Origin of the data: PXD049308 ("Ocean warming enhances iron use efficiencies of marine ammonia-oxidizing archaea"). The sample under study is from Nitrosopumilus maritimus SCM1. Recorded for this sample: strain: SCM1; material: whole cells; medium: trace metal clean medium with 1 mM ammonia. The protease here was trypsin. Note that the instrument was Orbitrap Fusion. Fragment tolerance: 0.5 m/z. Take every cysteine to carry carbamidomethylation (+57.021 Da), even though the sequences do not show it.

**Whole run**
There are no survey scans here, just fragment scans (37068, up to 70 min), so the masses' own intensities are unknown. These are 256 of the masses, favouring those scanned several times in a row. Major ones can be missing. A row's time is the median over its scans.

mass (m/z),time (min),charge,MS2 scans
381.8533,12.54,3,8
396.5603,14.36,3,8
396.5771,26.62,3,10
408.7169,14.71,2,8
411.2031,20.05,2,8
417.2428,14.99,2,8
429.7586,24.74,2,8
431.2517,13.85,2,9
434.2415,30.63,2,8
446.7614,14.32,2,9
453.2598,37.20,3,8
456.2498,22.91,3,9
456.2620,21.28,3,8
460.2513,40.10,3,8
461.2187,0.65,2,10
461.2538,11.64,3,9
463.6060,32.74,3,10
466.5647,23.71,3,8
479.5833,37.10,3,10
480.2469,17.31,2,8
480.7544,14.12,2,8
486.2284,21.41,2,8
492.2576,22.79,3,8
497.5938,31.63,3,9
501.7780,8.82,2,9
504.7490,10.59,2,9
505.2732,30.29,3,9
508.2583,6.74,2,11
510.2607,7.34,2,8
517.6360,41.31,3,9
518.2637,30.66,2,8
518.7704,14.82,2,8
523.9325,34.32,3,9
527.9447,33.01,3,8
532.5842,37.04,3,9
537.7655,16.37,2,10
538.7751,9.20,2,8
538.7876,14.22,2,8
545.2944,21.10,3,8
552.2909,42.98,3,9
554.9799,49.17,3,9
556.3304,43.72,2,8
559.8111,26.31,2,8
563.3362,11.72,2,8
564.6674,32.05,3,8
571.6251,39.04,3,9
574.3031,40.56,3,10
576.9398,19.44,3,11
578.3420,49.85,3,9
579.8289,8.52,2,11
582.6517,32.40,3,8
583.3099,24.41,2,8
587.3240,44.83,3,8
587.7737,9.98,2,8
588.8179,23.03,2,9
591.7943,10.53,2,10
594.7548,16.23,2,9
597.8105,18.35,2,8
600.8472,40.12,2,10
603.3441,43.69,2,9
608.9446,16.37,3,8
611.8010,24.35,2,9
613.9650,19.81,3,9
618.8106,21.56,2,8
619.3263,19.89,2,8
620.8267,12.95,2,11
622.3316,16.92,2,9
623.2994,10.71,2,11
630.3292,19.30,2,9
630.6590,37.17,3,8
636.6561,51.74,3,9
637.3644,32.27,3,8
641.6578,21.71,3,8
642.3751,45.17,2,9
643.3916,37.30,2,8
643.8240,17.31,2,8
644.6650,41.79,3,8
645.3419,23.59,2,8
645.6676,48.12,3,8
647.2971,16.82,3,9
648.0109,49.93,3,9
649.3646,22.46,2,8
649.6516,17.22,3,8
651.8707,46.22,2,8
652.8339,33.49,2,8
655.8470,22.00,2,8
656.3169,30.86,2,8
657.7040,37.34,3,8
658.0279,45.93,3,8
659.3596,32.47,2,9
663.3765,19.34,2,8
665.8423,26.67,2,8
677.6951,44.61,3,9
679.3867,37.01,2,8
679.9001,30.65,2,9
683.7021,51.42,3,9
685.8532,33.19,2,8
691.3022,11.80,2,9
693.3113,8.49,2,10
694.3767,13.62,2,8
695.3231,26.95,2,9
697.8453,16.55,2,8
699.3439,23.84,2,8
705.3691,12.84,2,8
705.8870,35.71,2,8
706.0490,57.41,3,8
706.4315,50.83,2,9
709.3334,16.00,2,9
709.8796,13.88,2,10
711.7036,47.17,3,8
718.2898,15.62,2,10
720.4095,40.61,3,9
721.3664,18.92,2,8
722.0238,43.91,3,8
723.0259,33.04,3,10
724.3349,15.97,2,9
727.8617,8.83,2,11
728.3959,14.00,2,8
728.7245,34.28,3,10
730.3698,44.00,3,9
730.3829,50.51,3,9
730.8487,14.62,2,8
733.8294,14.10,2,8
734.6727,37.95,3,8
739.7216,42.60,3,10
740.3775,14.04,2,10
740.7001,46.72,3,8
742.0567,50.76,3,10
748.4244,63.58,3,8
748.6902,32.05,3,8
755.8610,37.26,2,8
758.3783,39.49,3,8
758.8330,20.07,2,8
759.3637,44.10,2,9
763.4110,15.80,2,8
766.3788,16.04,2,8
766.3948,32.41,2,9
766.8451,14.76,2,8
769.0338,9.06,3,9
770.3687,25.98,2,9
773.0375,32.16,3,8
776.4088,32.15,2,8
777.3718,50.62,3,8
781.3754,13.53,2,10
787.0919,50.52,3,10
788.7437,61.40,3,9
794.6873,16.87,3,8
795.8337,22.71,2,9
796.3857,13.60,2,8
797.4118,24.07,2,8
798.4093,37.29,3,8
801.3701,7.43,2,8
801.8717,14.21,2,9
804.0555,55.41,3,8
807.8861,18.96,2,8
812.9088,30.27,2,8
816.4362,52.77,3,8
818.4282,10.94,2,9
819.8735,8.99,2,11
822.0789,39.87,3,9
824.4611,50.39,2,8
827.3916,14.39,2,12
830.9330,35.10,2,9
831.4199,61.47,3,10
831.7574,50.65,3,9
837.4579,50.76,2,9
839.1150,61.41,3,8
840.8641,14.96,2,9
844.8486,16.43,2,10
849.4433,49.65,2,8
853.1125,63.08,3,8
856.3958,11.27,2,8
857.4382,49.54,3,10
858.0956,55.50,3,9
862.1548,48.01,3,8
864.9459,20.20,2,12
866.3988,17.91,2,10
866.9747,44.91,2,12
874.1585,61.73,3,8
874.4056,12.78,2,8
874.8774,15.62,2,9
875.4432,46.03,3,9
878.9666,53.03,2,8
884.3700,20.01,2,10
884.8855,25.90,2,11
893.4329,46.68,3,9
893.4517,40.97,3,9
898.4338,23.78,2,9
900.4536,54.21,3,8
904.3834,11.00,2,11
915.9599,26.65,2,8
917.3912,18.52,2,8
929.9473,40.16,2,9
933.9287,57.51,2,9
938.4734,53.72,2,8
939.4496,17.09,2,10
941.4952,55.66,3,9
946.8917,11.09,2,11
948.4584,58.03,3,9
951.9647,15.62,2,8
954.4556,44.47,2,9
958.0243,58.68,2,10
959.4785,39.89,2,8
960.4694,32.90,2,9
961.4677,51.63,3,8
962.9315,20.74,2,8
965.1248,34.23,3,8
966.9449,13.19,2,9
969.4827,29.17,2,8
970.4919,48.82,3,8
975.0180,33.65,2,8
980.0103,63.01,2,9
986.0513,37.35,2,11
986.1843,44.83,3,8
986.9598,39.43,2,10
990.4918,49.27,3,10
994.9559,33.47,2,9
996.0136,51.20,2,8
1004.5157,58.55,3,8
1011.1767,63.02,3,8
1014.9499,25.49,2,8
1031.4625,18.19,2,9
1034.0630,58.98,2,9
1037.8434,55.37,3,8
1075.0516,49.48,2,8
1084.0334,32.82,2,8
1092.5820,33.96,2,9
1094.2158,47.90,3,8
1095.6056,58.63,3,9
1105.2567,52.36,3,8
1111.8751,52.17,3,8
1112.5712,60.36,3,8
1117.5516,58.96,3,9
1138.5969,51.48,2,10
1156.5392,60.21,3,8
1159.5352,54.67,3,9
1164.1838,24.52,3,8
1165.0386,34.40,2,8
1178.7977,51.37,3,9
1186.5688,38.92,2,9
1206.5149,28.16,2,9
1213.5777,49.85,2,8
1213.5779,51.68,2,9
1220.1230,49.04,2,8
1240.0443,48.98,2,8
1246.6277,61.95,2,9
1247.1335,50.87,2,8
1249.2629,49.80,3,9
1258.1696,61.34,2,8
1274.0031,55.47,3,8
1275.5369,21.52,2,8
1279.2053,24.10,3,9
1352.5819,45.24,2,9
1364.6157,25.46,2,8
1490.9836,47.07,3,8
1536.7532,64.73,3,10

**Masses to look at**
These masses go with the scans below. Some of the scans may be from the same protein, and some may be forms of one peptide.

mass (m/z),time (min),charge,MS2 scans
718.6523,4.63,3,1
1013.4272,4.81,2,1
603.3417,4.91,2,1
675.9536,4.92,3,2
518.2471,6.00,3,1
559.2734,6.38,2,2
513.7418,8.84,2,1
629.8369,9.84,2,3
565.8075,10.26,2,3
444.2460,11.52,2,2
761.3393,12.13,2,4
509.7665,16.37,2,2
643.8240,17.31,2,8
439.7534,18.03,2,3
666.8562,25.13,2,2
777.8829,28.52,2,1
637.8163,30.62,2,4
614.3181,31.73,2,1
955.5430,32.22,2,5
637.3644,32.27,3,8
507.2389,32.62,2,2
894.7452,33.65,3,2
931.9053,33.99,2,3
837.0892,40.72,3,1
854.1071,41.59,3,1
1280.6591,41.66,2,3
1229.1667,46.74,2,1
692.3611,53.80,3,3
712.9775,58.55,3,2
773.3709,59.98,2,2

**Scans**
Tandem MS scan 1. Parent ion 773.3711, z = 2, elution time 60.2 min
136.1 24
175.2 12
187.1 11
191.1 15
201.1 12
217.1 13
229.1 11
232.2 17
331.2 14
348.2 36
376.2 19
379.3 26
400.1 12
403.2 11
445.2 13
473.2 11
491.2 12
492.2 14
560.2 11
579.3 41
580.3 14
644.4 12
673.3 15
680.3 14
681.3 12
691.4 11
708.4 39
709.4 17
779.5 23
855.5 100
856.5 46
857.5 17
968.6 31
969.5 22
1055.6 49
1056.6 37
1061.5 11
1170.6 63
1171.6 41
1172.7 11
Plausible peptides:
* GGGGFDSIFESIFGR - 99%
Protein: Chaperone protein DnaJ (Nmar_0097, A9A136)
Fragment ions: 175.2 y1 | 232.2 y2 | 379.3 y3 | 492.2 y4 | 579.3 y5 | 708.4 y6 | 855.5 y7 | 968.6 y8 | 1055.6 y9 | 1170.6 y10 | 229.1 b4 | 376.2 b5 | 491.2 b6 | 473.2 b6-H2O | 560.2 b7-H2O | 673.3 b8-H2O | 201.1 a4 | 348.2 a5 | 691.4 b8 or y6-NH3 | 580.3 y5+i | 709.4 y6+i | 856.5 y7+i | 969.5 y8+i | 1056.6 y9+i | 1171.6 y10+i

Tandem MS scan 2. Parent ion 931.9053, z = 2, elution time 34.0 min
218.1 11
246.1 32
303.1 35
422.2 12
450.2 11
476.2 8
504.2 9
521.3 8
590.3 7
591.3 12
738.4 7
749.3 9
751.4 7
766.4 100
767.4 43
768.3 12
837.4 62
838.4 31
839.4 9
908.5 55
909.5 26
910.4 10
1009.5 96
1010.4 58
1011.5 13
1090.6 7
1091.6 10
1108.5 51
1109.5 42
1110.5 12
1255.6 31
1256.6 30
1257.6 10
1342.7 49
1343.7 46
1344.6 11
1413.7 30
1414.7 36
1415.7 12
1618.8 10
Plausible peptides:
* NMGFASFVTAAPCSSCR - 99%
Protein: Chaperone protein DnaJ (Nmar_0097, A9A136)
Fragment ions: 422.2 y3 | 766.4 y6 | 837.4 y7 | 908.5 y8 | 1009.5 y9 | 1108.5 y10 | 1255.6 y11 | 1342.7 y12 | 1413.7 y13 | 246.1 b2 | 303.1 b3 | 450.2 b4 | 521.3 b5 | 749.3 y6-NH3 | 1090.6 y10-H2O | 1091.6 y10-NH3 | 504.2 b5-NH3 | 590.3 b6-H2O | 591.3 b6-NH3 | 738.4 b7-NH3 | 218.1 a2 | 767.4 y6+i | 838.4 y7+i | 909.5 y8+i | 1010.4 y9+i | 1109.5 y10+i | 1256.6 y11+i | 1343.7 y12+i

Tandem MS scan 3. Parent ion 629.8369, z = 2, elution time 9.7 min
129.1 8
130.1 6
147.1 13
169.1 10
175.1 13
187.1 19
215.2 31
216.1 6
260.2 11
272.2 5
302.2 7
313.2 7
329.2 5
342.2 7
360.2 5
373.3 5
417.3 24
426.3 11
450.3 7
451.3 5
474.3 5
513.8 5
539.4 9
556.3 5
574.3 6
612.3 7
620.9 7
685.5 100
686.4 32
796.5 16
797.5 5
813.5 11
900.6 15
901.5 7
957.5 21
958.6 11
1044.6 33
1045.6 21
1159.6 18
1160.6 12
Plausible peptides:
* VDSGSQPNTIIK - 99%
Protein: Chaperone protein DnaJ (Nmar_0097, A9A136)
Fragment ions: 147.1 y1 | 260.2 y2 | 373.3 y3 | 474.3 y4 | 685.5 y6 | 813.5 y7 | 900.6 y8 | 957.5 y9 | 1044.6 y10 | 1159.6 y11 | 215.2 b2 | 302.2 b3 | 574.3 b6 | 129.1 y1-H2O | 796.5 y7-NH3 | 513.8 y10-H2O^2 | 342.2 b4-NH3 | 556.3 b6-H2O | 187.1 a2 | 620.9 p-H2O^2 | 686.4 y6+i | 797.5 y7-NH3+i | 901.5 y8+i | 958.6 y9+i | 1045.6 y10+i | 1160.6 y11+i

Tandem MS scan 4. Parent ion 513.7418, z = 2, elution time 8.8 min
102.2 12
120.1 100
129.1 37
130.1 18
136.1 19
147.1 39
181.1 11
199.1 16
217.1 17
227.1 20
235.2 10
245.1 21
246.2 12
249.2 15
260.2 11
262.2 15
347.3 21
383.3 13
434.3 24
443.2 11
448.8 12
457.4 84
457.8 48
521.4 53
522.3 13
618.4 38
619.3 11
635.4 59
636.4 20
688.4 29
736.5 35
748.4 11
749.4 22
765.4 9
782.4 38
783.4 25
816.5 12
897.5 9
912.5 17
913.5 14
Plausible peptides:
* EDFNSSSIK - 99%
Protein: Signal-transduction protein with CBS domains (Nmar_0568, A9A251)
Fragment ions: 147.1 y1 | 260.2 y2 | 347.3 y3 | 434.3 y4 | 521.4 y5 | 635.4 y6 | 782.4 y7 | 897.5 y8 | 245.1 b2 | 129.1 y1-H2O | 618.4 y6-NH3 | 765.4 y7-NH3 | 227.1 b2-H2O | 102.2 a1 | 217.1 a2 | 120.1 F immonium | 522.3 y5+i | 619.3 y6-NH3+i | 636.4 y6+i | 783.4 y7+i

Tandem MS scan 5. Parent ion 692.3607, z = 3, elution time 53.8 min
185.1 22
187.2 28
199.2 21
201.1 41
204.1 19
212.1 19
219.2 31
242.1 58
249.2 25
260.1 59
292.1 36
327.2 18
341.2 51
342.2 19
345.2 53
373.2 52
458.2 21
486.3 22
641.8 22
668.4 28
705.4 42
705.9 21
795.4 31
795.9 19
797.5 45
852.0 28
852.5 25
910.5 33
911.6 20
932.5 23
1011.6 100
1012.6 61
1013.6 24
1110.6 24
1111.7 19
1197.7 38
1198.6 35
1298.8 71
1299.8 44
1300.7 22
Plausible peptides:
* GSDILYQTSVTLEDVLHGK - 99%
Protein: Chaperone protein DnaJ (Nmar_0097, A9A136)
Fragment ions: 204.1 y2 | 341.2 y3 | 668.4 y6 | 797.5 y7 | 910.5 y8 | 1011.6 y9 | 1110.6 y10 | 1197.7 y11 | 1298.8 y12 | 795.4 y14^2 | 852.0 y15^2 | 260.1 b3 | 373.2 b4 | 486.3 b5 | 242.1 b3-H2O | 345.2 a4 | 458.2 a5 | 187.2 y2-NH3 or b4^2 | 911.6 y8+i | 1012.6 y9+i | 1111.7 y10+i | 1198.6 y11+i | 1299.8 y12+i

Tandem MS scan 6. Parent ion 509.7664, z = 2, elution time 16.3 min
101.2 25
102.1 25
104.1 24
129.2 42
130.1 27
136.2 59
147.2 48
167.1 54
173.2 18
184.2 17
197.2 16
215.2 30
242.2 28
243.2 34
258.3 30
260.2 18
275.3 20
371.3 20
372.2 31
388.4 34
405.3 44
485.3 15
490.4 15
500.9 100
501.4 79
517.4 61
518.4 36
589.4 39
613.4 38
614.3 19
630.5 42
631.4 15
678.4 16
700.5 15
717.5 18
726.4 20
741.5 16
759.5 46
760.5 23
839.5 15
Plausible peptides:
* QMEIELQK - 99%
Protein: Chaperone protein DnaJ (Nmar_0097, A9A136)
Fragment ions: 147.2 y1 | 275.3 y2 | 388.4 y3 | 517.4 y4 | 630.5 y5 | 759.5 y6 | 260.2 b2 | 129.2 y1-H2O | 258.3 y2-NH3 | 741.5 y6-H2O | 242.2 b2-H2O | 243.2 b2-NH3 | 372.2 b3-NH3 | 485.3 b4-NH3 | 613.4 b5-H2O | 726.4 b6-H2O | 101.2 a1 | 371.3 y3-NH3 or b3-H2O | 500.9 p-H2O^2 | 104.1 M immonium | 760.5 y6+i

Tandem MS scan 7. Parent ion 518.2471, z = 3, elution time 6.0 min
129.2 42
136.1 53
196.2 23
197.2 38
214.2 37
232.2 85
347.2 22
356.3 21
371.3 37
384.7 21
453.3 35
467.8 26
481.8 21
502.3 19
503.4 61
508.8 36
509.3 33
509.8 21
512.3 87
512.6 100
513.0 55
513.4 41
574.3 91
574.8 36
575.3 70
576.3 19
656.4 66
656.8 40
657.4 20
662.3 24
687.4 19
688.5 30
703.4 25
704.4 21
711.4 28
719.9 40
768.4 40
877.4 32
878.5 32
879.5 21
Plausible peptides:
* QLYDQHGHAGVDGR - 99%
Protein: Chaperone protein DnaJ (Nmar_0097, A9A136)
Fragment ions: 232.2 y2 | 347.2 y3 | 503.4 y5 | 574.3 y6 | 711.4 y7 | 356.3 y7^2 | 768.4 y8 | 384.7 y8^2 | 453.3 y9^2 | 574.8 y11^2 | 656.4 y12^2 | 502.3 b4-H2O | 214.2 a2 | 512.6 p-H2O^3 | 136.1 Y immonium

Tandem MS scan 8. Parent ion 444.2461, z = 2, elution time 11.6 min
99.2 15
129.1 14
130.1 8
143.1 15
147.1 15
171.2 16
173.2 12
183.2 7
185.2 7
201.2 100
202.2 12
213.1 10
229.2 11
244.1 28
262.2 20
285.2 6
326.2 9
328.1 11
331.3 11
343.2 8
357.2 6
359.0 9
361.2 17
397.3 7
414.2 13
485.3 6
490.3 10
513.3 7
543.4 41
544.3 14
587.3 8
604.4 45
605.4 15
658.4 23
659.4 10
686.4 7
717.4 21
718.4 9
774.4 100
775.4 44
Plausible peptides:
* LGINEVDK - 99%
Protein: Ferritin Dps family protein (Nmar_0573, A9A256)
Fragment ions: 147.1 y1 | 262.2 y2 | 361.2 y3 | 490.3 y4 | 604.4 y5 | 717.4 y6 | 774.4 y7 | 171.2 b2 | 129.1 y1-H2O | 244.1 y2-H2O | 343.2 y3-H2O | 587.3 y5-NH3 | 143.1 a2 | 605.4 y5+i | 718.4 y6+i | 775.4 y7+i

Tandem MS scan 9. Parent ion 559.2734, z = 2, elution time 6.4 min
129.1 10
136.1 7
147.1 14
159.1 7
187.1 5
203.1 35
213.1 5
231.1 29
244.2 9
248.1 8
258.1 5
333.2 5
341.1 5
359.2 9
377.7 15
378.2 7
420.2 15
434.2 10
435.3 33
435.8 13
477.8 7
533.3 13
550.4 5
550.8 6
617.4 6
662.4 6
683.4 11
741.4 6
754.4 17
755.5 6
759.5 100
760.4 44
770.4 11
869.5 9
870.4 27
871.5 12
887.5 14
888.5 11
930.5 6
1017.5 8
Plausible peptides:
* TEQPELSGEK - 99%
Protein: Metallophosphoesterase (Nmar_1212, A9A5V3)
Fragment ions: 147.1 y1 | 333.2 y3 | 420.2 y4 | 533.3 y5 | 662.4 y6 | 759.5 y7 | 887.5 y8 | 231.1 b2 | 359.2 b3 | 129.1 y1-H2O | 741.4 y7-H2O | 869.5 y8-H2O | 870.4 y8-NH3 | 435.3 y8-H2O^2 | 213.1 b2-H2O | 341.1 b3-H2O | 203.1 a2 | 550.4 p-H2O^2 | 760.4 y7+i | 871.5 y8-NH3+i | 888.5 y8+i

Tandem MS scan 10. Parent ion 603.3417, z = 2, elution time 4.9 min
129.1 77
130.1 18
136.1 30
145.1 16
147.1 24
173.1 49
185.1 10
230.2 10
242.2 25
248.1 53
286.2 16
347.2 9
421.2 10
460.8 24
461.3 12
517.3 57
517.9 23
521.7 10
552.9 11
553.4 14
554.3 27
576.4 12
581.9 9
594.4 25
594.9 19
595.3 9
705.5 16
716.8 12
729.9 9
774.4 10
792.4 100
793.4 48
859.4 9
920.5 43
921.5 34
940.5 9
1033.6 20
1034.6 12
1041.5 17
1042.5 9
Plausible peptides:
* TALKSEQTVTK - 99%
Protein: Ferritin Dps family protein (Nmar_0573, A9A256)
Fragment ions: 147.1 y1 | 248.1 y2 | 347.2 y3 | 576.4 y5 | 705.5 y6 | 792.4 y7 | 920.5 y8 | 460.8 y8^2 | 1033.6 y9 | 517.3 y9^2 | 552.9 y10^2 | 173.1 b2 | 286.2 b3 | 859.4 b8 | 129.1 y1-H2O | 230.2 y2-H2O | 774.4 y7-H2O | 940.5 b9-H2O | 1041.5 b10-H2O | 145.1 a2 | 594.4 p-H2O^2 | 793.4 y7+i | 1034.6 y9+i | 1042.5 b10-H2O+i

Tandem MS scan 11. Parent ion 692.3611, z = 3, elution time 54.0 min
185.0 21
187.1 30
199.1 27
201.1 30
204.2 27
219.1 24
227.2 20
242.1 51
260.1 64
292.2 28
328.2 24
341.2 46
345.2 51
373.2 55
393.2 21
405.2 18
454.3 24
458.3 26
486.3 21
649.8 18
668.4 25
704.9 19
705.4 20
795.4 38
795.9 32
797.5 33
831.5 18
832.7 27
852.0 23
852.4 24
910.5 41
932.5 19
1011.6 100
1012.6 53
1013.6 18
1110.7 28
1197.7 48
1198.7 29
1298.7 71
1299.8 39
The same precursor as scan 5 and at about the same time. Recurring here: scan 5's y7, y8, y9, y10, y11, y12, y14^2 and y15^2.
Plausible peptides:
* GSDILYQTSVTLEDVLHGK - 99%
Protein: Chaperone protein DnaJ (Nmar_0097, A9A136)
Fragment ions: 204.2 y2 | 341.2 y3 | 454.3 y4 | 668.4 y6 | 797.5 y7 | 910.5 y8 | 1011.6 y9 | 1110.7 y10 | 1197.7 y11 | 1298.7 y12 | 649.8 y12^2 | 795.4 y14^2 | 852.4 y15^2 | 260.1 b3 | 373.2 b4 | 486.3 b5 | 242.1 b3-H2O | 345.2 a4 | 458.3 a5 | 187.1 y2-NH3 or b4^2 | 1012.6 y9+i | 1198.7 y11+i | 1299.8 y12+i

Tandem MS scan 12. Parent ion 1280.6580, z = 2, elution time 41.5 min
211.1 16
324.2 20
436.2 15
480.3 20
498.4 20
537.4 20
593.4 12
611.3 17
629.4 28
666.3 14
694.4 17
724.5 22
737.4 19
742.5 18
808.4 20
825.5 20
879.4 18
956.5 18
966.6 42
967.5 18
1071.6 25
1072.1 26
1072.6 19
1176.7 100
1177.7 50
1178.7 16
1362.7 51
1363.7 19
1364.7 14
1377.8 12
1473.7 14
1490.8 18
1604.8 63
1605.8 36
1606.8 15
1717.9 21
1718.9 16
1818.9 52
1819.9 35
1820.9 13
Plausible peptides:
* IMSSPLITINQGEPISAAAETMASK - 99%
Protein: Signal-transduction protein with CBS domains (Nmar_0568, A9A251)
Fragment ions: 436.2 y4 | 537.4 y5 | 666.3 y6 | 737.4 y7 | 808.4 y8 | 879.4 y9 | 966.6 y10 | 1176.7 y12 | 1362.7 y14 | 1490.8 y15 | 1604.8 y16 | 1717.9 y17 | 1818.9 y18 | 1071.6 y21^2 | 629.4 b6 | 742.5 b7 | 956.5 b9 | 1473.7 y15-NH3 | 498.4 b5-H2O | 611.3 b6-H2O | 724.5 b7-H2O | 825.5 b8-H2O | 967.5 y10+i | 1177.7 y12+i | 1363.7 y14+i | 1605.8 y16+i | 1718.9 y17+i | 1819.9 y18+i

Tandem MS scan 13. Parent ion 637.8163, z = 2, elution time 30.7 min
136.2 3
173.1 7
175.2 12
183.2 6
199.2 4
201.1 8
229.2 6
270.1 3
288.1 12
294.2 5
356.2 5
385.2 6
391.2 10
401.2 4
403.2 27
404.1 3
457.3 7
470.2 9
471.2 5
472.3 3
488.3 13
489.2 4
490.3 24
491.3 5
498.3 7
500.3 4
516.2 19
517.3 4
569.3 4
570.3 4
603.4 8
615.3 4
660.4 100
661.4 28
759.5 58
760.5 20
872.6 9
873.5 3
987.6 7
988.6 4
Plausible peptides:
* DGDDLVGIVTDR - 99%
Protein: Signal-transduction protein with CBS domains (Nmar_0568, A9A251)
Fragment ions: 175.2 y1 | 391.2 y3 | 490.3 y4 | 603.4 y5 | 660.4 y6 | 759.5 y7 | 872.6 y8 | 987.6 y9 | 173.1 b2 | 288.1 b3 | 403.2 b4 | 516.2 b5 | 615.3 b6 | 270.1 b3-H2O | 385.2 b4-H2O | 498.3 b5-H2O | 488.3 a5 | 404.1 b4+i | 491.3 y4+i | 517.3 b5+i | 661.4 y6+i | 760.5 y7+i | 873.5 y8+i | 988.6 y9+i

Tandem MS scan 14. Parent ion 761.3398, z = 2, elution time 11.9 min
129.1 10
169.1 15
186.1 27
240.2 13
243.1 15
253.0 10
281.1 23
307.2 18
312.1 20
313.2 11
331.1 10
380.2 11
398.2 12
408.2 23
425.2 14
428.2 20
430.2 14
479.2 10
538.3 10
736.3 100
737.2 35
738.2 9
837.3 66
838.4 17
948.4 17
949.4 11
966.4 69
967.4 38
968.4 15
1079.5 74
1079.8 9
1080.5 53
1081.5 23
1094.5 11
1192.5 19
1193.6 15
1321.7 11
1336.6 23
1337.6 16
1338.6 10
Plausible peptides:
* GQGSIIETPCGDCK - 99%
Protein: Chaperone protein DnaJ (Nmar_0097, A9A136)
Fragment ions: 307.2 y2 | 479.2 y4 | 736.3 y6 | 837.3 y7 | 966.4 y8 | 1079.5 y9 | 1192.5 y10 | 1336.6 y12 | 186.1 b2 | 243.1 b3 | 129.1 y1-H2O | 948.4 y8-H2O | 169.1 b2-NH3 | 312.1 b4-H2O | 425.2 b5-H2O | 538.3 b6-H2O | 737.2 y6+i | 838.4 y7+i | 949.4 y8-H2O+i | 967.4 y8+i | 1193.6 y10+i | 1337.6 y12+i

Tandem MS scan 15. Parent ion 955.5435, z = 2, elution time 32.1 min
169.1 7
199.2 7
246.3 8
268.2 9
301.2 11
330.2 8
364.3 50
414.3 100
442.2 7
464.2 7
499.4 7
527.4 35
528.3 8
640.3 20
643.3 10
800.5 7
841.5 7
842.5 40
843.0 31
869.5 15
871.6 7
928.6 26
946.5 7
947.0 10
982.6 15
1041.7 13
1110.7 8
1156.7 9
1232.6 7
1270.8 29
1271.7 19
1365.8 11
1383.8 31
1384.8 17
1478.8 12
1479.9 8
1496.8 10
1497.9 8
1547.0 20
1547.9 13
Plausible peptides:
* IIHYLNDIGATATIPAVK - 99%
Protein: Ferritin Dps family protein (Nmar_0573, A9A256)
Fragment ions: 246.3 y2 | 414.3 y4 | 800.5 y8 | 871.6 y9 | 928.6 y10 | 1041.7 y11 | 1156.7 y12 | 1270.8 y13 | 1383.8 y14 | 1547.0 y15 | 842.5 y16^2 | 364.3 b3 | 640.3 b5 | 869.5 b7 | 982.6 b8 | 1110.7 b10 | 1496.8 b14 | 1365.8 b13-H2O | 1478.8 b14-H2O | 199.2 a2 | 499.4 a4 | 841.5 a7 | 527.4 y5 or b4 | 946.5 p-H2O^2 | 1271.7 y13+i | 1384.8 y14+i | 1497.9 b14+i | 1547.9 y15+i

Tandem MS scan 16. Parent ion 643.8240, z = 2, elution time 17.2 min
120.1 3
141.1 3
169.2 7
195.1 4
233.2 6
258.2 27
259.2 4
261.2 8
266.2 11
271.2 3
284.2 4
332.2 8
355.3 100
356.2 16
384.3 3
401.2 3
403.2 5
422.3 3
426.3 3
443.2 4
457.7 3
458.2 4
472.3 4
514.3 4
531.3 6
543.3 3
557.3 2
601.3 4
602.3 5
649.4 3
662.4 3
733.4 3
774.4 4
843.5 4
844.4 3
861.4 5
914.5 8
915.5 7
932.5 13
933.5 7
Plausible peptides:
* FLAAQAGDSAPPAA - 99%
Protein: Ferritin Dps family protein (Nmar_0573, A9A256)
Fragment ions: 258.2 y3 | 355.3 y4 | 426.3 y5 | 261.2 b2 | 332.2 b3 | 403.2 b4 | 531.3 b5 | 602.3 b6 | 774.4 b8 | 861.4 b9 | 932.5 b10 | 514.3 b5-NH3 | 843.5 b9-H2O | 914.5 b10-H2O | 233.2 a2 | 356.2 y4+i | 933.5 b10+i

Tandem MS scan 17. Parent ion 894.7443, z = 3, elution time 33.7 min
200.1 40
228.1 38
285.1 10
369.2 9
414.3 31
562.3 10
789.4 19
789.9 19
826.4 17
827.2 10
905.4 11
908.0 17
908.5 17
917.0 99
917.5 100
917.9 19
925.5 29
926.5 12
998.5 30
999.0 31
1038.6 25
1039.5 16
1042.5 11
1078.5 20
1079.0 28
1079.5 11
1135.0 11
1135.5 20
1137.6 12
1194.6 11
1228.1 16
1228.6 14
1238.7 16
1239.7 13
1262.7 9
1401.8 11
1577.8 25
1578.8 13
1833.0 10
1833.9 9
Plausible peptides:
* NLGEICYPGTPFAGYHSDLEENAK - 90%
Protein: Metallophosphoesterase (Nmar_1212, A9A5V3)
Fragment ions: 905.4 y8 | 1042.5 y9 | 1262.7 y11 | 1577.8 y14 | 789.4 y14^2 | 1833.0 y17 | 917.0 y17^2 | 998.5 y18^2 | 1078.5 y19^2 | 1135.0 y20^2 | 1228.1 y22^2 | 228.1 b2 | 285.1 b3 | 414.3 b4 | 908.0 y17-H2O^2 | 200.1 a2 or y2-H2O | 1578.8 y14+i | 1833.9 y17+i

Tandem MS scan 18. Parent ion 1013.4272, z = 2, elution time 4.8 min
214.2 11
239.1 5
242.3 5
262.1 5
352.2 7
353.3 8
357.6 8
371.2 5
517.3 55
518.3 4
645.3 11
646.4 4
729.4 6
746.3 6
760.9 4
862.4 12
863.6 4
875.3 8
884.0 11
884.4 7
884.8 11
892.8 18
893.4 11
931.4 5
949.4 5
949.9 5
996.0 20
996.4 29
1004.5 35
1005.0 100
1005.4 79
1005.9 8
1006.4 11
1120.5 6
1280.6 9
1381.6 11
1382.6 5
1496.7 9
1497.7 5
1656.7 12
Plausible peptides:
* QIQCDTCNGSGCKPGTDK - 99%
Protein: Chaperone protein DnaJ (Nmar_0097, A9A136)
Fragment ions: 262.1 y2 | 517.3 y5 | 862.4 y8 | 1120.5 y11 | 1280.6 y12 | 1381.6 y13 | 1496.7 y14 | 1656.7 y15 | 892.8 y16^2 | 242.3 b2 | 746.3 b6 | 884.0 y16-H2O^2 | 352.2 b3-H2O | 353.3 b3-NH3 | 729.4 b6-NH3 | 214.2 a2 | 645.3 b5 or y6 | 1004.5 p-H2O^2 | 518.3 y5+i | 863.6 y8+i | 1382.6 y13+i | 1497.7 y14+i

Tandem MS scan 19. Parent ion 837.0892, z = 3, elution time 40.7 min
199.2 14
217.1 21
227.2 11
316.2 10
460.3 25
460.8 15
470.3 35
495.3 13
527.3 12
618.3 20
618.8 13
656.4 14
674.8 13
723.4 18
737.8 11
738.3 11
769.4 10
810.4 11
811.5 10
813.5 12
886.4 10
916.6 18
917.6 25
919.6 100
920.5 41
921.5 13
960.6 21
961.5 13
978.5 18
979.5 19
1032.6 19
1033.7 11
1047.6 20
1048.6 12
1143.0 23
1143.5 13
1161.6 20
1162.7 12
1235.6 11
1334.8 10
Plausible peptides:
* TAGIDKENYENLELPVLDNSFK - 90%
Protein: Metallophosphoesterase (Nmar_1212, A9A5V3)
Fragment ions: 495.3 y4 | 723.4 y6 | 919.6 y8 | 460.3 y8^2 | 1032.6 y9 | 1161.6 y10 | 1235.6 b11 | 618.3 b11^2 | 674.8 b12^2 | 920.5 y8+i | 1033.7 y9+i | 1162.7 y10+i

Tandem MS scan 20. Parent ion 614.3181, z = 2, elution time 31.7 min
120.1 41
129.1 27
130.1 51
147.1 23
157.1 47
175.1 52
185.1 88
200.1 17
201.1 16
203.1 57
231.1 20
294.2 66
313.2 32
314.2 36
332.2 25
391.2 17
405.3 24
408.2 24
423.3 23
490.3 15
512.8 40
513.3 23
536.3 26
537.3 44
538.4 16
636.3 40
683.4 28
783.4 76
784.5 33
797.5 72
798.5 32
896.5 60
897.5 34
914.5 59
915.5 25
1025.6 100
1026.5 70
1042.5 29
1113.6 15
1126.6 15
Plausible peptides:
* TTEVNFIEFK - 99%
Protein: Metallophosphoesterase (Nmar_1212, A9A5V3)
Fragment ions: 147.1 y1 | 294.2 y2 | 423.3 y3 | 536.3 y4 | 683.4 y5 | 797.5 y6 | 896.5 y7 | 1025.6 y8 | 513.3 y8^2 | 1126.6 y9 | 203.1 b2 | 332.2 b3 | 129.1 y1-H2O | 130.1 y1-NH3 | 405.3 y3-H2O | 185.1 b2-H2O | 314.2 b3-H2O | 175.1 a2 | 120.1 F immonium | 798.5 y6+i | 897.5 y7+i | 1026.5 y8+i

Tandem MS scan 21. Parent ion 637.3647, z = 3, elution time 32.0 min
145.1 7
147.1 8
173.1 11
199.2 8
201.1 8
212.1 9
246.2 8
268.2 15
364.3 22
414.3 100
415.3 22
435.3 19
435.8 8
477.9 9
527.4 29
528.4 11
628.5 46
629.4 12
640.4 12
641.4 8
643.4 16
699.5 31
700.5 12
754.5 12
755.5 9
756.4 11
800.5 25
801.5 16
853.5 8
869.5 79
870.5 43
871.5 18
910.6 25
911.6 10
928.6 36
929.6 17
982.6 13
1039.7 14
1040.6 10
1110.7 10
Same neutral mass as scan 15, in a different charge state and at about the same time. Shared peaks include scan 15's b5, b7, b8, b10, y2, y4, y8 and y10.
Plausible peptides:
* IIHYLNDIGATATIPAVK - 99%
Protein: Ferritin Dps family protein (Nmar_0573, A9A256)
Fragment ions: 147.1 y1 | 246.2 y2 | 414.3 y4 | 527.4 y5 | 628.5 y6 | 699.5 y7 | 800.5 y8 | 928.6 y10 | 364.3 b3 | 640.4 b5 | 754.5 b6 | 869.5 b7 | 435.3 b7^2 | 982.6 b8 | 1039.7 b9 | 1110.7 b10 | 853.5 y9-H2O | 910.6 y10-H2O | 199.2 a2 | 415.3 y4+i | 528.4 y5+i | 629.4 y6+i | 700.5 y7+i | 801.5 y8+i | 870.5 b7+i | 911.6 y10-H2O+i | 929.6 y10+i | 1040.6 b9+i

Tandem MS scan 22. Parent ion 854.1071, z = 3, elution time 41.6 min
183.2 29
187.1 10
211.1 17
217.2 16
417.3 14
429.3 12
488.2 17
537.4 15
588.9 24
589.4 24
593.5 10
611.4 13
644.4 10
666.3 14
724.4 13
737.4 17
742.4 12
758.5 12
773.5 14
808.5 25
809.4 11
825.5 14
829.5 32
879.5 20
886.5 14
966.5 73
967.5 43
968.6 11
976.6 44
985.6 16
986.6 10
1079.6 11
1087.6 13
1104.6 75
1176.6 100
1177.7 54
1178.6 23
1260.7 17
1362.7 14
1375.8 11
Same neutral mass as scan 12, at another charge and at about the same time. The peaks in common include that scan's y5, y6, y7, y8, y9, y10, y12 and y14.
Plausible peptides:
* IMSSPLITINQGEPISAAAETMASK - 90%
Protein: Signal-transduction protein with CBS domains (Nmar_0568, A9A251)
Fragment ions: 537.4 y5 | 666.3 y6 | 737.4 y7 | 808.5 y8 | 879.5 y9 | 966.5 y10 | 1079.6 y11 | 1176.6 y12 | 588.9 y12^2 | 1362.7 y14 | 742.4 b7 | 644.4 y13-H2O^2 | 611.4 b6-H2O | 724.4 b7-H2O | 825.5 b8-H2O | 217.2 a2 or y2-NH3 | 809.4 y8+i | 967.5 y10+i | 1177.7 y12+i

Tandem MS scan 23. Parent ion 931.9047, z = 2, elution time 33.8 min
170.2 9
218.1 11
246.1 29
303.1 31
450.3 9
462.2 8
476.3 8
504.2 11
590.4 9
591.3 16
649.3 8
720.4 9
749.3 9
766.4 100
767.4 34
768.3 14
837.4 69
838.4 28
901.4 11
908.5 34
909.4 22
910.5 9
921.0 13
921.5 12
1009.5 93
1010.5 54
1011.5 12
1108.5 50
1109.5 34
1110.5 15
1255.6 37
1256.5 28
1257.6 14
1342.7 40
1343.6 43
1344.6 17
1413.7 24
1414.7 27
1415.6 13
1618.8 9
The same precursor as scan 2 and at about the same time. The peaks in common include that scan's y6, y7, y8, y9, y10, y11, y12 and y13.
Plausible peptides:
* NMGFASFVTAAPCSSCR - 99%
Protein: Chaperone protein DnaJ (Nmar_0097, A9A136)
Fragment ions: 766.4 y6 | 837.4 y7 | 908.5 y8 | 1009.5 y9 | 1108.5 y10 | 1255.6 y11 | 1342.7 y12 | 1413.7 y13 | 246.1 b2 | 303.1 b3 | 450.3 b4 | 749.3 y6-NH3 | 504.2 b5-NH3 | 590.4 b6-H2O | 591.3 b6-NH3 | 218.1 a2 | 767.4 y6+i | 838.4 y7+i | 909.4 y8+i | 1010.5 y9+i | 1109.5 y10+i | 1256.5 y11+i

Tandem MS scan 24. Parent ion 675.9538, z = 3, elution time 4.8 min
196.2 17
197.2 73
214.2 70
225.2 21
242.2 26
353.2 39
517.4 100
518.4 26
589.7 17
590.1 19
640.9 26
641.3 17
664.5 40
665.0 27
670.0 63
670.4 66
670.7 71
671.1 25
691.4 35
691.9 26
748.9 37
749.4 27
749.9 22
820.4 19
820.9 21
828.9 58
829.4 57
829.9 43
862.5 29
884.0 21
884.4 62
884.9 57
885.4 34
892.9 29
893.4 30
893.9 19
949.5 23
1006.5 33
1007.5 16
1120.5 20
The same neutral mass as scan 18, at another charge and at about the same time. The peaks in common include scan 18's b2, y5, y8, y11 and y16^2.
Plausible peptides:
* QIQCDTCNGSGCKPGTDK - 99%
Protein: Chaperone protein DnaJ (Nmar_0097, A9A136)
Fragment ions: 517.4 y5 | 862.5 y8 | 1006.5 y10 | 1120.5 y11 | 640.9 y12^2 | 748.9 y14^2 | 828.9 y15^2 | 892.9 y16^2 | 242.2 b2 | 884.0 y16-H2O^2 | 225.2 b2-NH3 | 353.2 b3-NH3 | 214.2 a2 | 691.4 y13^2 or b12^2 | 949.5 y9 or y17^2 | 670.4 p-H2O^3 | 518.4 y5+i | 1007.5 y10+i

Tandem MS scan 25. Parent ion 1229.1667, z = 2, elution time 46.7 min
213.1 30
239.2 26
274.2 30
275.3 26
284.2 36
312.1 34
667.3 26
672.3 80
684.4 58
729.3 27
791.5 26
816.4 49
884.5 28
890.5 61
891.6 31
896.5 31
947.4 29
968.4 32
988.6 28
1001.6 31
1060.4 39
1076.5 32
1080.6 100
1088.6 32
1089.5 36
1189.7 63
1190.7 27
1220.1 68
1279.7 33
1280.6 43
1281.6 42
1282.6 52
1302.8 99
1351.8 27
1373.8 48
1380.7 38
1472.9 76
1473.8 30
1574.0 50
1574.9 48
Plausible peptides:
* LAVSDNGNITGIITSTDLVNQLAK - 90%
Protein: Signal-transduction protein with CBS domains (Nmar_0568, A9A251)
Fragment ions: 672.3 y6 | 1001.6 y9 | 1088.6 y10 | 1189.7 y11 | 1302.8 y12 | 1472.9 y14 | 1574.0 y15 | 284.2 b3 | 884.5 b9 | 968.4 b10-NH3 | 1351.8 b14-H2O | 1220.1 p-H2O^2 | 1190.7 y11+i | 1473.8 y14+i | 1574.9 y15+i

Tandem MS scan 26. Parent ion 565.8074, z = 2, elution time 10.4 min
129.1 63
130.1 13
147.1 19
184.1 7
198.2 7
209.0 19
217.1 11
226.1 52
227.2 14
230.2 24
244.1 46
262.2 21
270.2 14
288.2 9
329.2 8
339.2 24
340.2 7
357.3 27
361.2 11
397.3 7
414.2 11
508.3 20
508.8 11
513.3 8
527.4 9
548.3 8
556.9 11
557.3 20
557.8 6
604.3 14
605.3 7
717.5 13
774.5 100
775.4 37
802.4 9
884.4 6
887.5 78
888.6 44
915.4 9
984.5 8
Compared with scan 8, the neutral mass is about 243.12 Da heavier. Shared peaks include scan 8's y1, y2, y3, y5, y6 and y7. Shifted by that mass: scan 8's b2 to 414.2 (b4 here).
Plausible peptides:
* DKLGINEVDK - 99%
Protein: Ferritin Dps family protein (Nmar_0573, A9A256)
Fragment ions: 147.1 y1 | 262.2 y2 | 361.2 y3 | 604.3 y5 | 717.5 y6 | 774.5 y7 | 887.5 y8 | 508.3 y9^2 | 244.1 b2 | 357.3 b3 | 414.2 b4 | 527.4 b5 | 984.5 b9 | 129.1 y1-H2O | 226.1 b2-H2O | 339.2 b3-H2O | 397.3 b4-NH3 | 329.2 a3 | 556.9 p-H2O^2 | 605.3 y5+i | 775.4 y7+i | 888.6 y8+i

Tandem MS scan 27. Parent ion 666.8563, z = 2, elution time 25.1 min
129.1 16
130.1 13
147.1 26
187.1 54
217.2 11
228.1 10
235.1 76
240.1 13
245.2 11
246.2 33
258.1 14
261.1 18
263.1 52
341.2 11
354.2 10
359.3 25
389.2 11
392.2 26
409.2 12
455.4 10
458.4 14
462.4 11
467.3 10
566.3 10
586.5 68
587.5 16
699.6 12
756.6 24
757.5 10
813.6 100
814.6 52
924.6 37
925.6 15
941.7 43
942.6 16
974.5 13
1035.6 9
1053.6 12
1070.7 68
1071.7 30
Plausible peptides:
* MMEQGGIGAVIVK - 99%
Protein: Signal-transduction protein with CBS domains (Nmar_0568, A9A251)
Fragment ions: 147.1 y1 | 246.2 y2 | 359.3 y3 | 458.4 y4 | 586.5 y6 | 699.6 y7 | 756.6 y8 | 813.6 y9 | 941.7 y10 | 1070.7 y11 | 263.1 b2 | 392.2 b3 | 974.5 b10 | 129.1 y1-H2O | 341.2 y3-H2O | 924.6 y10-NH3 | 1053.6 y11-NH3 | 245.2 b2-H2O | 235.1 a2 | 587.5 y6+i | 757.5 y8+i | 814.6 y9+i | 925.6 y10-NH3+i | 942.6 y10+i | 1071.7 y11+i

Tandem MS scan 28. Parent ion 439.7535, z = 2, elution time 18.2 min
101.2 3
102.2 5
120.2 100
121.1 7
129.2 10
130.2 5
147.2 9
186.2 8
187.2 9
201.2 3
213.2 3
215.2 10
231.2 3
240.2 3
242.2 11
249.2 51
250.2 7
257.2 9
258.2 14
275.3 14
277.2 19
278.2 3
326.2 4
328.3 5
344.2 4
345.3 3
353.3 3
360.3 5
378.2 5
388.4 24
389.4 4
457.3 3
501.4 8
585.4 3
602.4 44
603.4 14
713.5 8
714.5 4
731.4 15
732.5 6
Plausible peptides:
* FETILQK - 99%
Protein: Ferritin Dps family protein (Nmar_0573, A9A256)
Fragment ions: 147.2 y1 | 275.3 y2 | 388.4 y3 | 501.4 y4 | 602.4 y5 | 731.4 y6 | 277.2 b2 | 378.2 b3 | 732.5 b6 | 129.2 y1-H2O | 257.2 y2-H2O | 258.2 y2-NH3 | 585.4 y5-NH3 | 713.5 y6-H2O | 360.3 b3-H2O | 249.2 a2 | 389.4 y3+i | 603.4 y5+i

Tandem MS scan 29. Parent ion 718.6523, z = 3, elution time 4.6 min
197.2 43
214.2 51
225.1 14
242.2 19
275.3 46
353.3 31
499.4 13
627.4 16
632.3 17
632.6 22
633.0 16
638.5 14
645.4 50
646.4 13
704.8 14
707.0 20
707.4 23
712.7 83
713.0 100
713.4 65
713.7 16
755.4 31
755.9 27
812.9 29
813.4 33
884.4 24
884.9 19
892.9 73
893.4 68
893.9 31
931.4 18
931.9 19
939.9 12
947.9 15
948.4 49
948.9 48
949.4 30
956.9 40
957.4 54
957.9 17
Relative to scan 18, the neutral mass is about 128.10 Da heavier. Recurring here: scan 18's b2. Shifted by that mass, divided by the ion's charge: scan 18's y5 to 645.4 (y6 here), y16^2 to 956.9 (y17^2 here).
Plausible peptides:
* QIQCDTCNGSGCKPGTDKK - 90%
Protein: Chaperone protein DnaJ (Nmar_0097, A9A136)
Fragment ions: 275.3 y2 | 645.4 y6 | 704.8 y13^2 | 812.9 y15^2 | 892.9 y16^2 | 956.9 y17^2 | 638.5 y17^3 | 242.2 b2 | 947.9 y17-H2O^2 | 225.1 b2-NH3 | 931.4 b17-H2O^2 | 214.2 a2 | 627.4 y6-H2O or b5-H2O | 755.4 y14^2 or b13^2 | 713.0 p-H2O^3 | 646.4 y6+i

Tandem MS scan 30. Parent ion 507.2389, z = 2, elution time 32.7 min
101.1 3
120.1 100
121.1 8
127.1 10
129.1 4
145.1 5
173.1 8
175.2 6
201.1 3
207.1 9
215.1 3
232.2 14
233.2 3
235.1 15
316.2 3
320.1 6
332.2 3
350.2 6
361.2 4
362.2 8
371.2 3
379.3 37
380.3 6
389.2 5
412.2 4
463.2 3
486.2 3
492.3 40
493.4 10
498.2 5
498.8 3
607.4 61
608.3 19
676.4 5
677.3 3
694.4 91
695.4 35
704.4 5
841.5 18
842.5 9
Plausible peptides:
* GDFSDIFGR - 99%
Protein: Chaperone protein DnaJ (Nmar_0097, A9A136)
Fragment ions: 175.2 y1 | 232.2 y2 | 379.3 y3 | 492.3 y4 | 607.4 y5 | 694.4 y6 | 841.5 y7 | 173.1 b2 | 320.1 b3 | 215.1 y2-NH3 | 361.2 y3-H2O | 362.2 y3-NH3 | 676.4 y6-H2O | 389.2 b4-H2O | 145.1 a2 | 498.2 p-H2O^2 | 120.1 F immonium | 380.3 y3+i | 493.4 y4+i | 608.3 y5+i | 695.4 y6+i | 842.5 y7+i

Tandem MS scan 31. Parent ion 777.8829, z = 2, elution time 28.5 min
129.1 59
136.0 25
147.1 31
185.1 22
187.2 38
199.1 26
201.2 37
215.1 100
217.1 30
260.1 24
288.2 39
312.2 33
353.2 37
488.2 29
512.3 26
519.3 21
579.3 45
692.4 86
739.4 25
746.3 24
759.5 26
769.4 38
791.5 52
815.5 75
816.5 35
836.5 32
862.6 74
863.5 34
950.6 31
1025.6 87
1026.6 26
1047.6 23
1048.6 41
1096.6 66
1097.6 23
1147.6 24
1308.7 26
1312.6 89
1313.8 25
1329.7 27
Plausible peptides:
* EISEAYAVLSDTEK - 99%
Protein: Chaperone protein DnaJ (Nmar_0097, A9A136)
Fragment ions: 147.1 y1 | 579.3 y5 | 692.4 y6 | 791.5 y7 | 862.6 y8 | 1025.6 y9 | 1096.6 y10 | 1312.6 y12 | 129.1 y1-H2O | 312.2 b3-H2O | 512.3 b5-H2O | 746.3 b7-H2O | 215.1 a2 | 136.0 Y immonium | 1026.6 y9+i | 1097.6 y10+i | 1313.8 y12+i

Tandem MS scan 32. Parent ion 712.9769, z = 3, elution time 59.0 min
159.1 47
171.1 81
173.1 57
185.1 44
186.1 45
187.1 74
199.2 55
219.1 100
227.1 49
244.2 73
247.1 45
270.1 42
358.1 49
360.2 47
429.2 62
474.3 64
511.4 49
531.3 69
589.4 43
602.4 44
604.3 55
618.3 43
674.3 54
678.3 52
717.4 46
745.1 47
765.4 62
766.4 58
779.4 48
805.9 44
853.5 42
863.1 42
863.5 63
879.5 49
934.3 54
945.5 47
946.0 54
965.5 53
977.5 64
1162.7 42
Plausible peptides:
* (pyro)-QIQCDTCNGSGCKPGTDKK - 60%
Protein: Chaperone protein DnaJ (Nmar_0097, A9A136), if the peptide is right
Fragment ions: 360.2 y10^3

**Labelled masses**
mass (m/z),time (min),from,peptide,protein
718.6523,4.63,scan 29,QIQCDTCNGSGCKPGTDKK,Chaperone protein DnaJ (A9A136)
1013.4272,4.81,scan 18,QIQCDTCNGSGCKPGTDK,Chaperone protein DnaJ (A9A136)
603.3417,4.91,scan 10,TALKSEQTVTK,Ferritin Dps family protein (A9A256)
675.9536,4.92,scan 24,QIQCDTCNGSGCKPGTDK,Chaperone protein DnaJ (A9A136)
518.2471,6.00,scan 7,QLYDQHGHAGVDGR,Chaperone protein DnaJ (A9A136)
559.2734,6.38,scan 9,TEQPELSGEK,Metallophosphoesterase (A9A5V3)
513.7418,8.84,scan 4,EDFNSSSIK,Signal-transduction protein with CBS domains (A9A251)
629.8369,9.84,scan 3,VDSGSQPNTIIK,Chaperone protein DnaJ (A9A136)
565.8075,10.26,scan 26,DKLGINEVDK,Ferritin Dps family protein (A9A256)
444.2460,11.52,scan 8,LGINEVDK,Ferritin Dps family protein (A9A256)
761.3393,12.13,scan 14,GQGSIIETPCGDCK,Chaperone protein DnaJ (A9A136)
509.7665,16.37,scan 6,QMEIELQK,Chaperone protein DnaJ (A9A136)
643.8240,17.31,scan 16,FLAAQAGDSAPPAA,Ferritin Dps family protein (A9A256)
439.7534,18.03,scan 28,FETILQK,Ferritin Dps family protein (A9A256)
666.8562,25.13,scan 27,MMEQGGIGAVIVK,Signal-transduction protein with CBS domains (A9A251)
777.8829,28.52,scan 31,EISEAYAVLSDTEK,Chaperone protein DnaJ (A9A136)
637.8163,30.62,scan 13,DGDDLVGIVTDR,Signal-transduction protein with CBS domains (A9A251)
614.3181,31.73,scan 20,TTEVNFIEFK,Metallophosphoesterase (A9A5V3)
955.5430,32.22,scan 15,IIHYLNDIGATATIPAVK,Ferritin Dps family protein (A9A256)
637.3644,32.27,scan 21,IIHYLNDIGATATIPAVK,Ferritin Dps family protein (A9A256)
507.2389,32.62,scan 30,GDFSDIFGR,Chaperone protein DnaJ (A9A136)
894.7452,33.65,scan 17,NLGEICYPGTPFAGYHSDLEENAK,Metallophosphoesterase (A9A5V3)
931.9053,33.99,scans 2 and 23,NMGFASFVTAAPCSSCR,Chaperone protein DnaJ (A9A136)
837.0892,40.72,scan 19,TAGIDKENYENLELPVLDNSFK,Metallophosphoesterase (A9A5V3)
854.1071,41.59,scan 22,IMSSPLITINQGEPISAAAETMASK,Signal-transduction protein with CBS domains (A9A251)
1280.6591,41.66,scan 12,IMSSPLITINQGEPISAAAETMASK,Signal-transduction protein with CBS domains (A9A251)
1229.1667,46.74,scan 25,LAVSDNGNITGIITSTDLVNQLAK,Signal-transduction protein with CBS domains (A9A251)
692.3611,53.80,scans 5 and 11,GSDILYQTSVTLEDVLHGK,Chaperone protein DnaJ (A9A136)
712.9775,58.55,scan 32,(pyro)-QIQCDTCNGSGCKPGTDKK (uncertain),"Chaperone protein DnaJ (A9A136), if the peptide is right"
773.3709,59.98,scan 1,GGGGFDSIFESIFGR,Chaperone protein DnaJ (A9A136)

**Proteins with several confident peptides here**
- Scans 1, 2, 3, 5, 6, 7, 11, 14, 18, 23, 24, 29, 30 and 31: 11 peptides of Chaperone protein DnaJ (Nmar_0097, A9A136). These scans cover residues 49-62, 64-77, 89-112, 124-169, 185-215 and 305-316 of its 361 residues. Scan 32 may belong here too.
- Scans 4, 12, 13, 22, 25 and 27: 5 peptides of Signal-transduction protein with CBS domains (Nmar_0568, A9A251). These scans cover residues 5-13, 37-61, 81-105 and 110-133 of its 133 residues.
- Scans 8, 10, 15, 16, 21, 26 and 28: 6 peptides of Ferritin Dps family protein (Nmar_0573, A9A256). These scans cover residues 58-75, 90-100, 135-141 and 148-171 of its 171 residues.
- Scans 9, 17, 19 and 20: 4 peptides of Metallophosphoesterase (Nmar_1212, A9A5V3). These scans cover residues 137-158, 207-230, 304-313 and 363-372 of its 415 residues.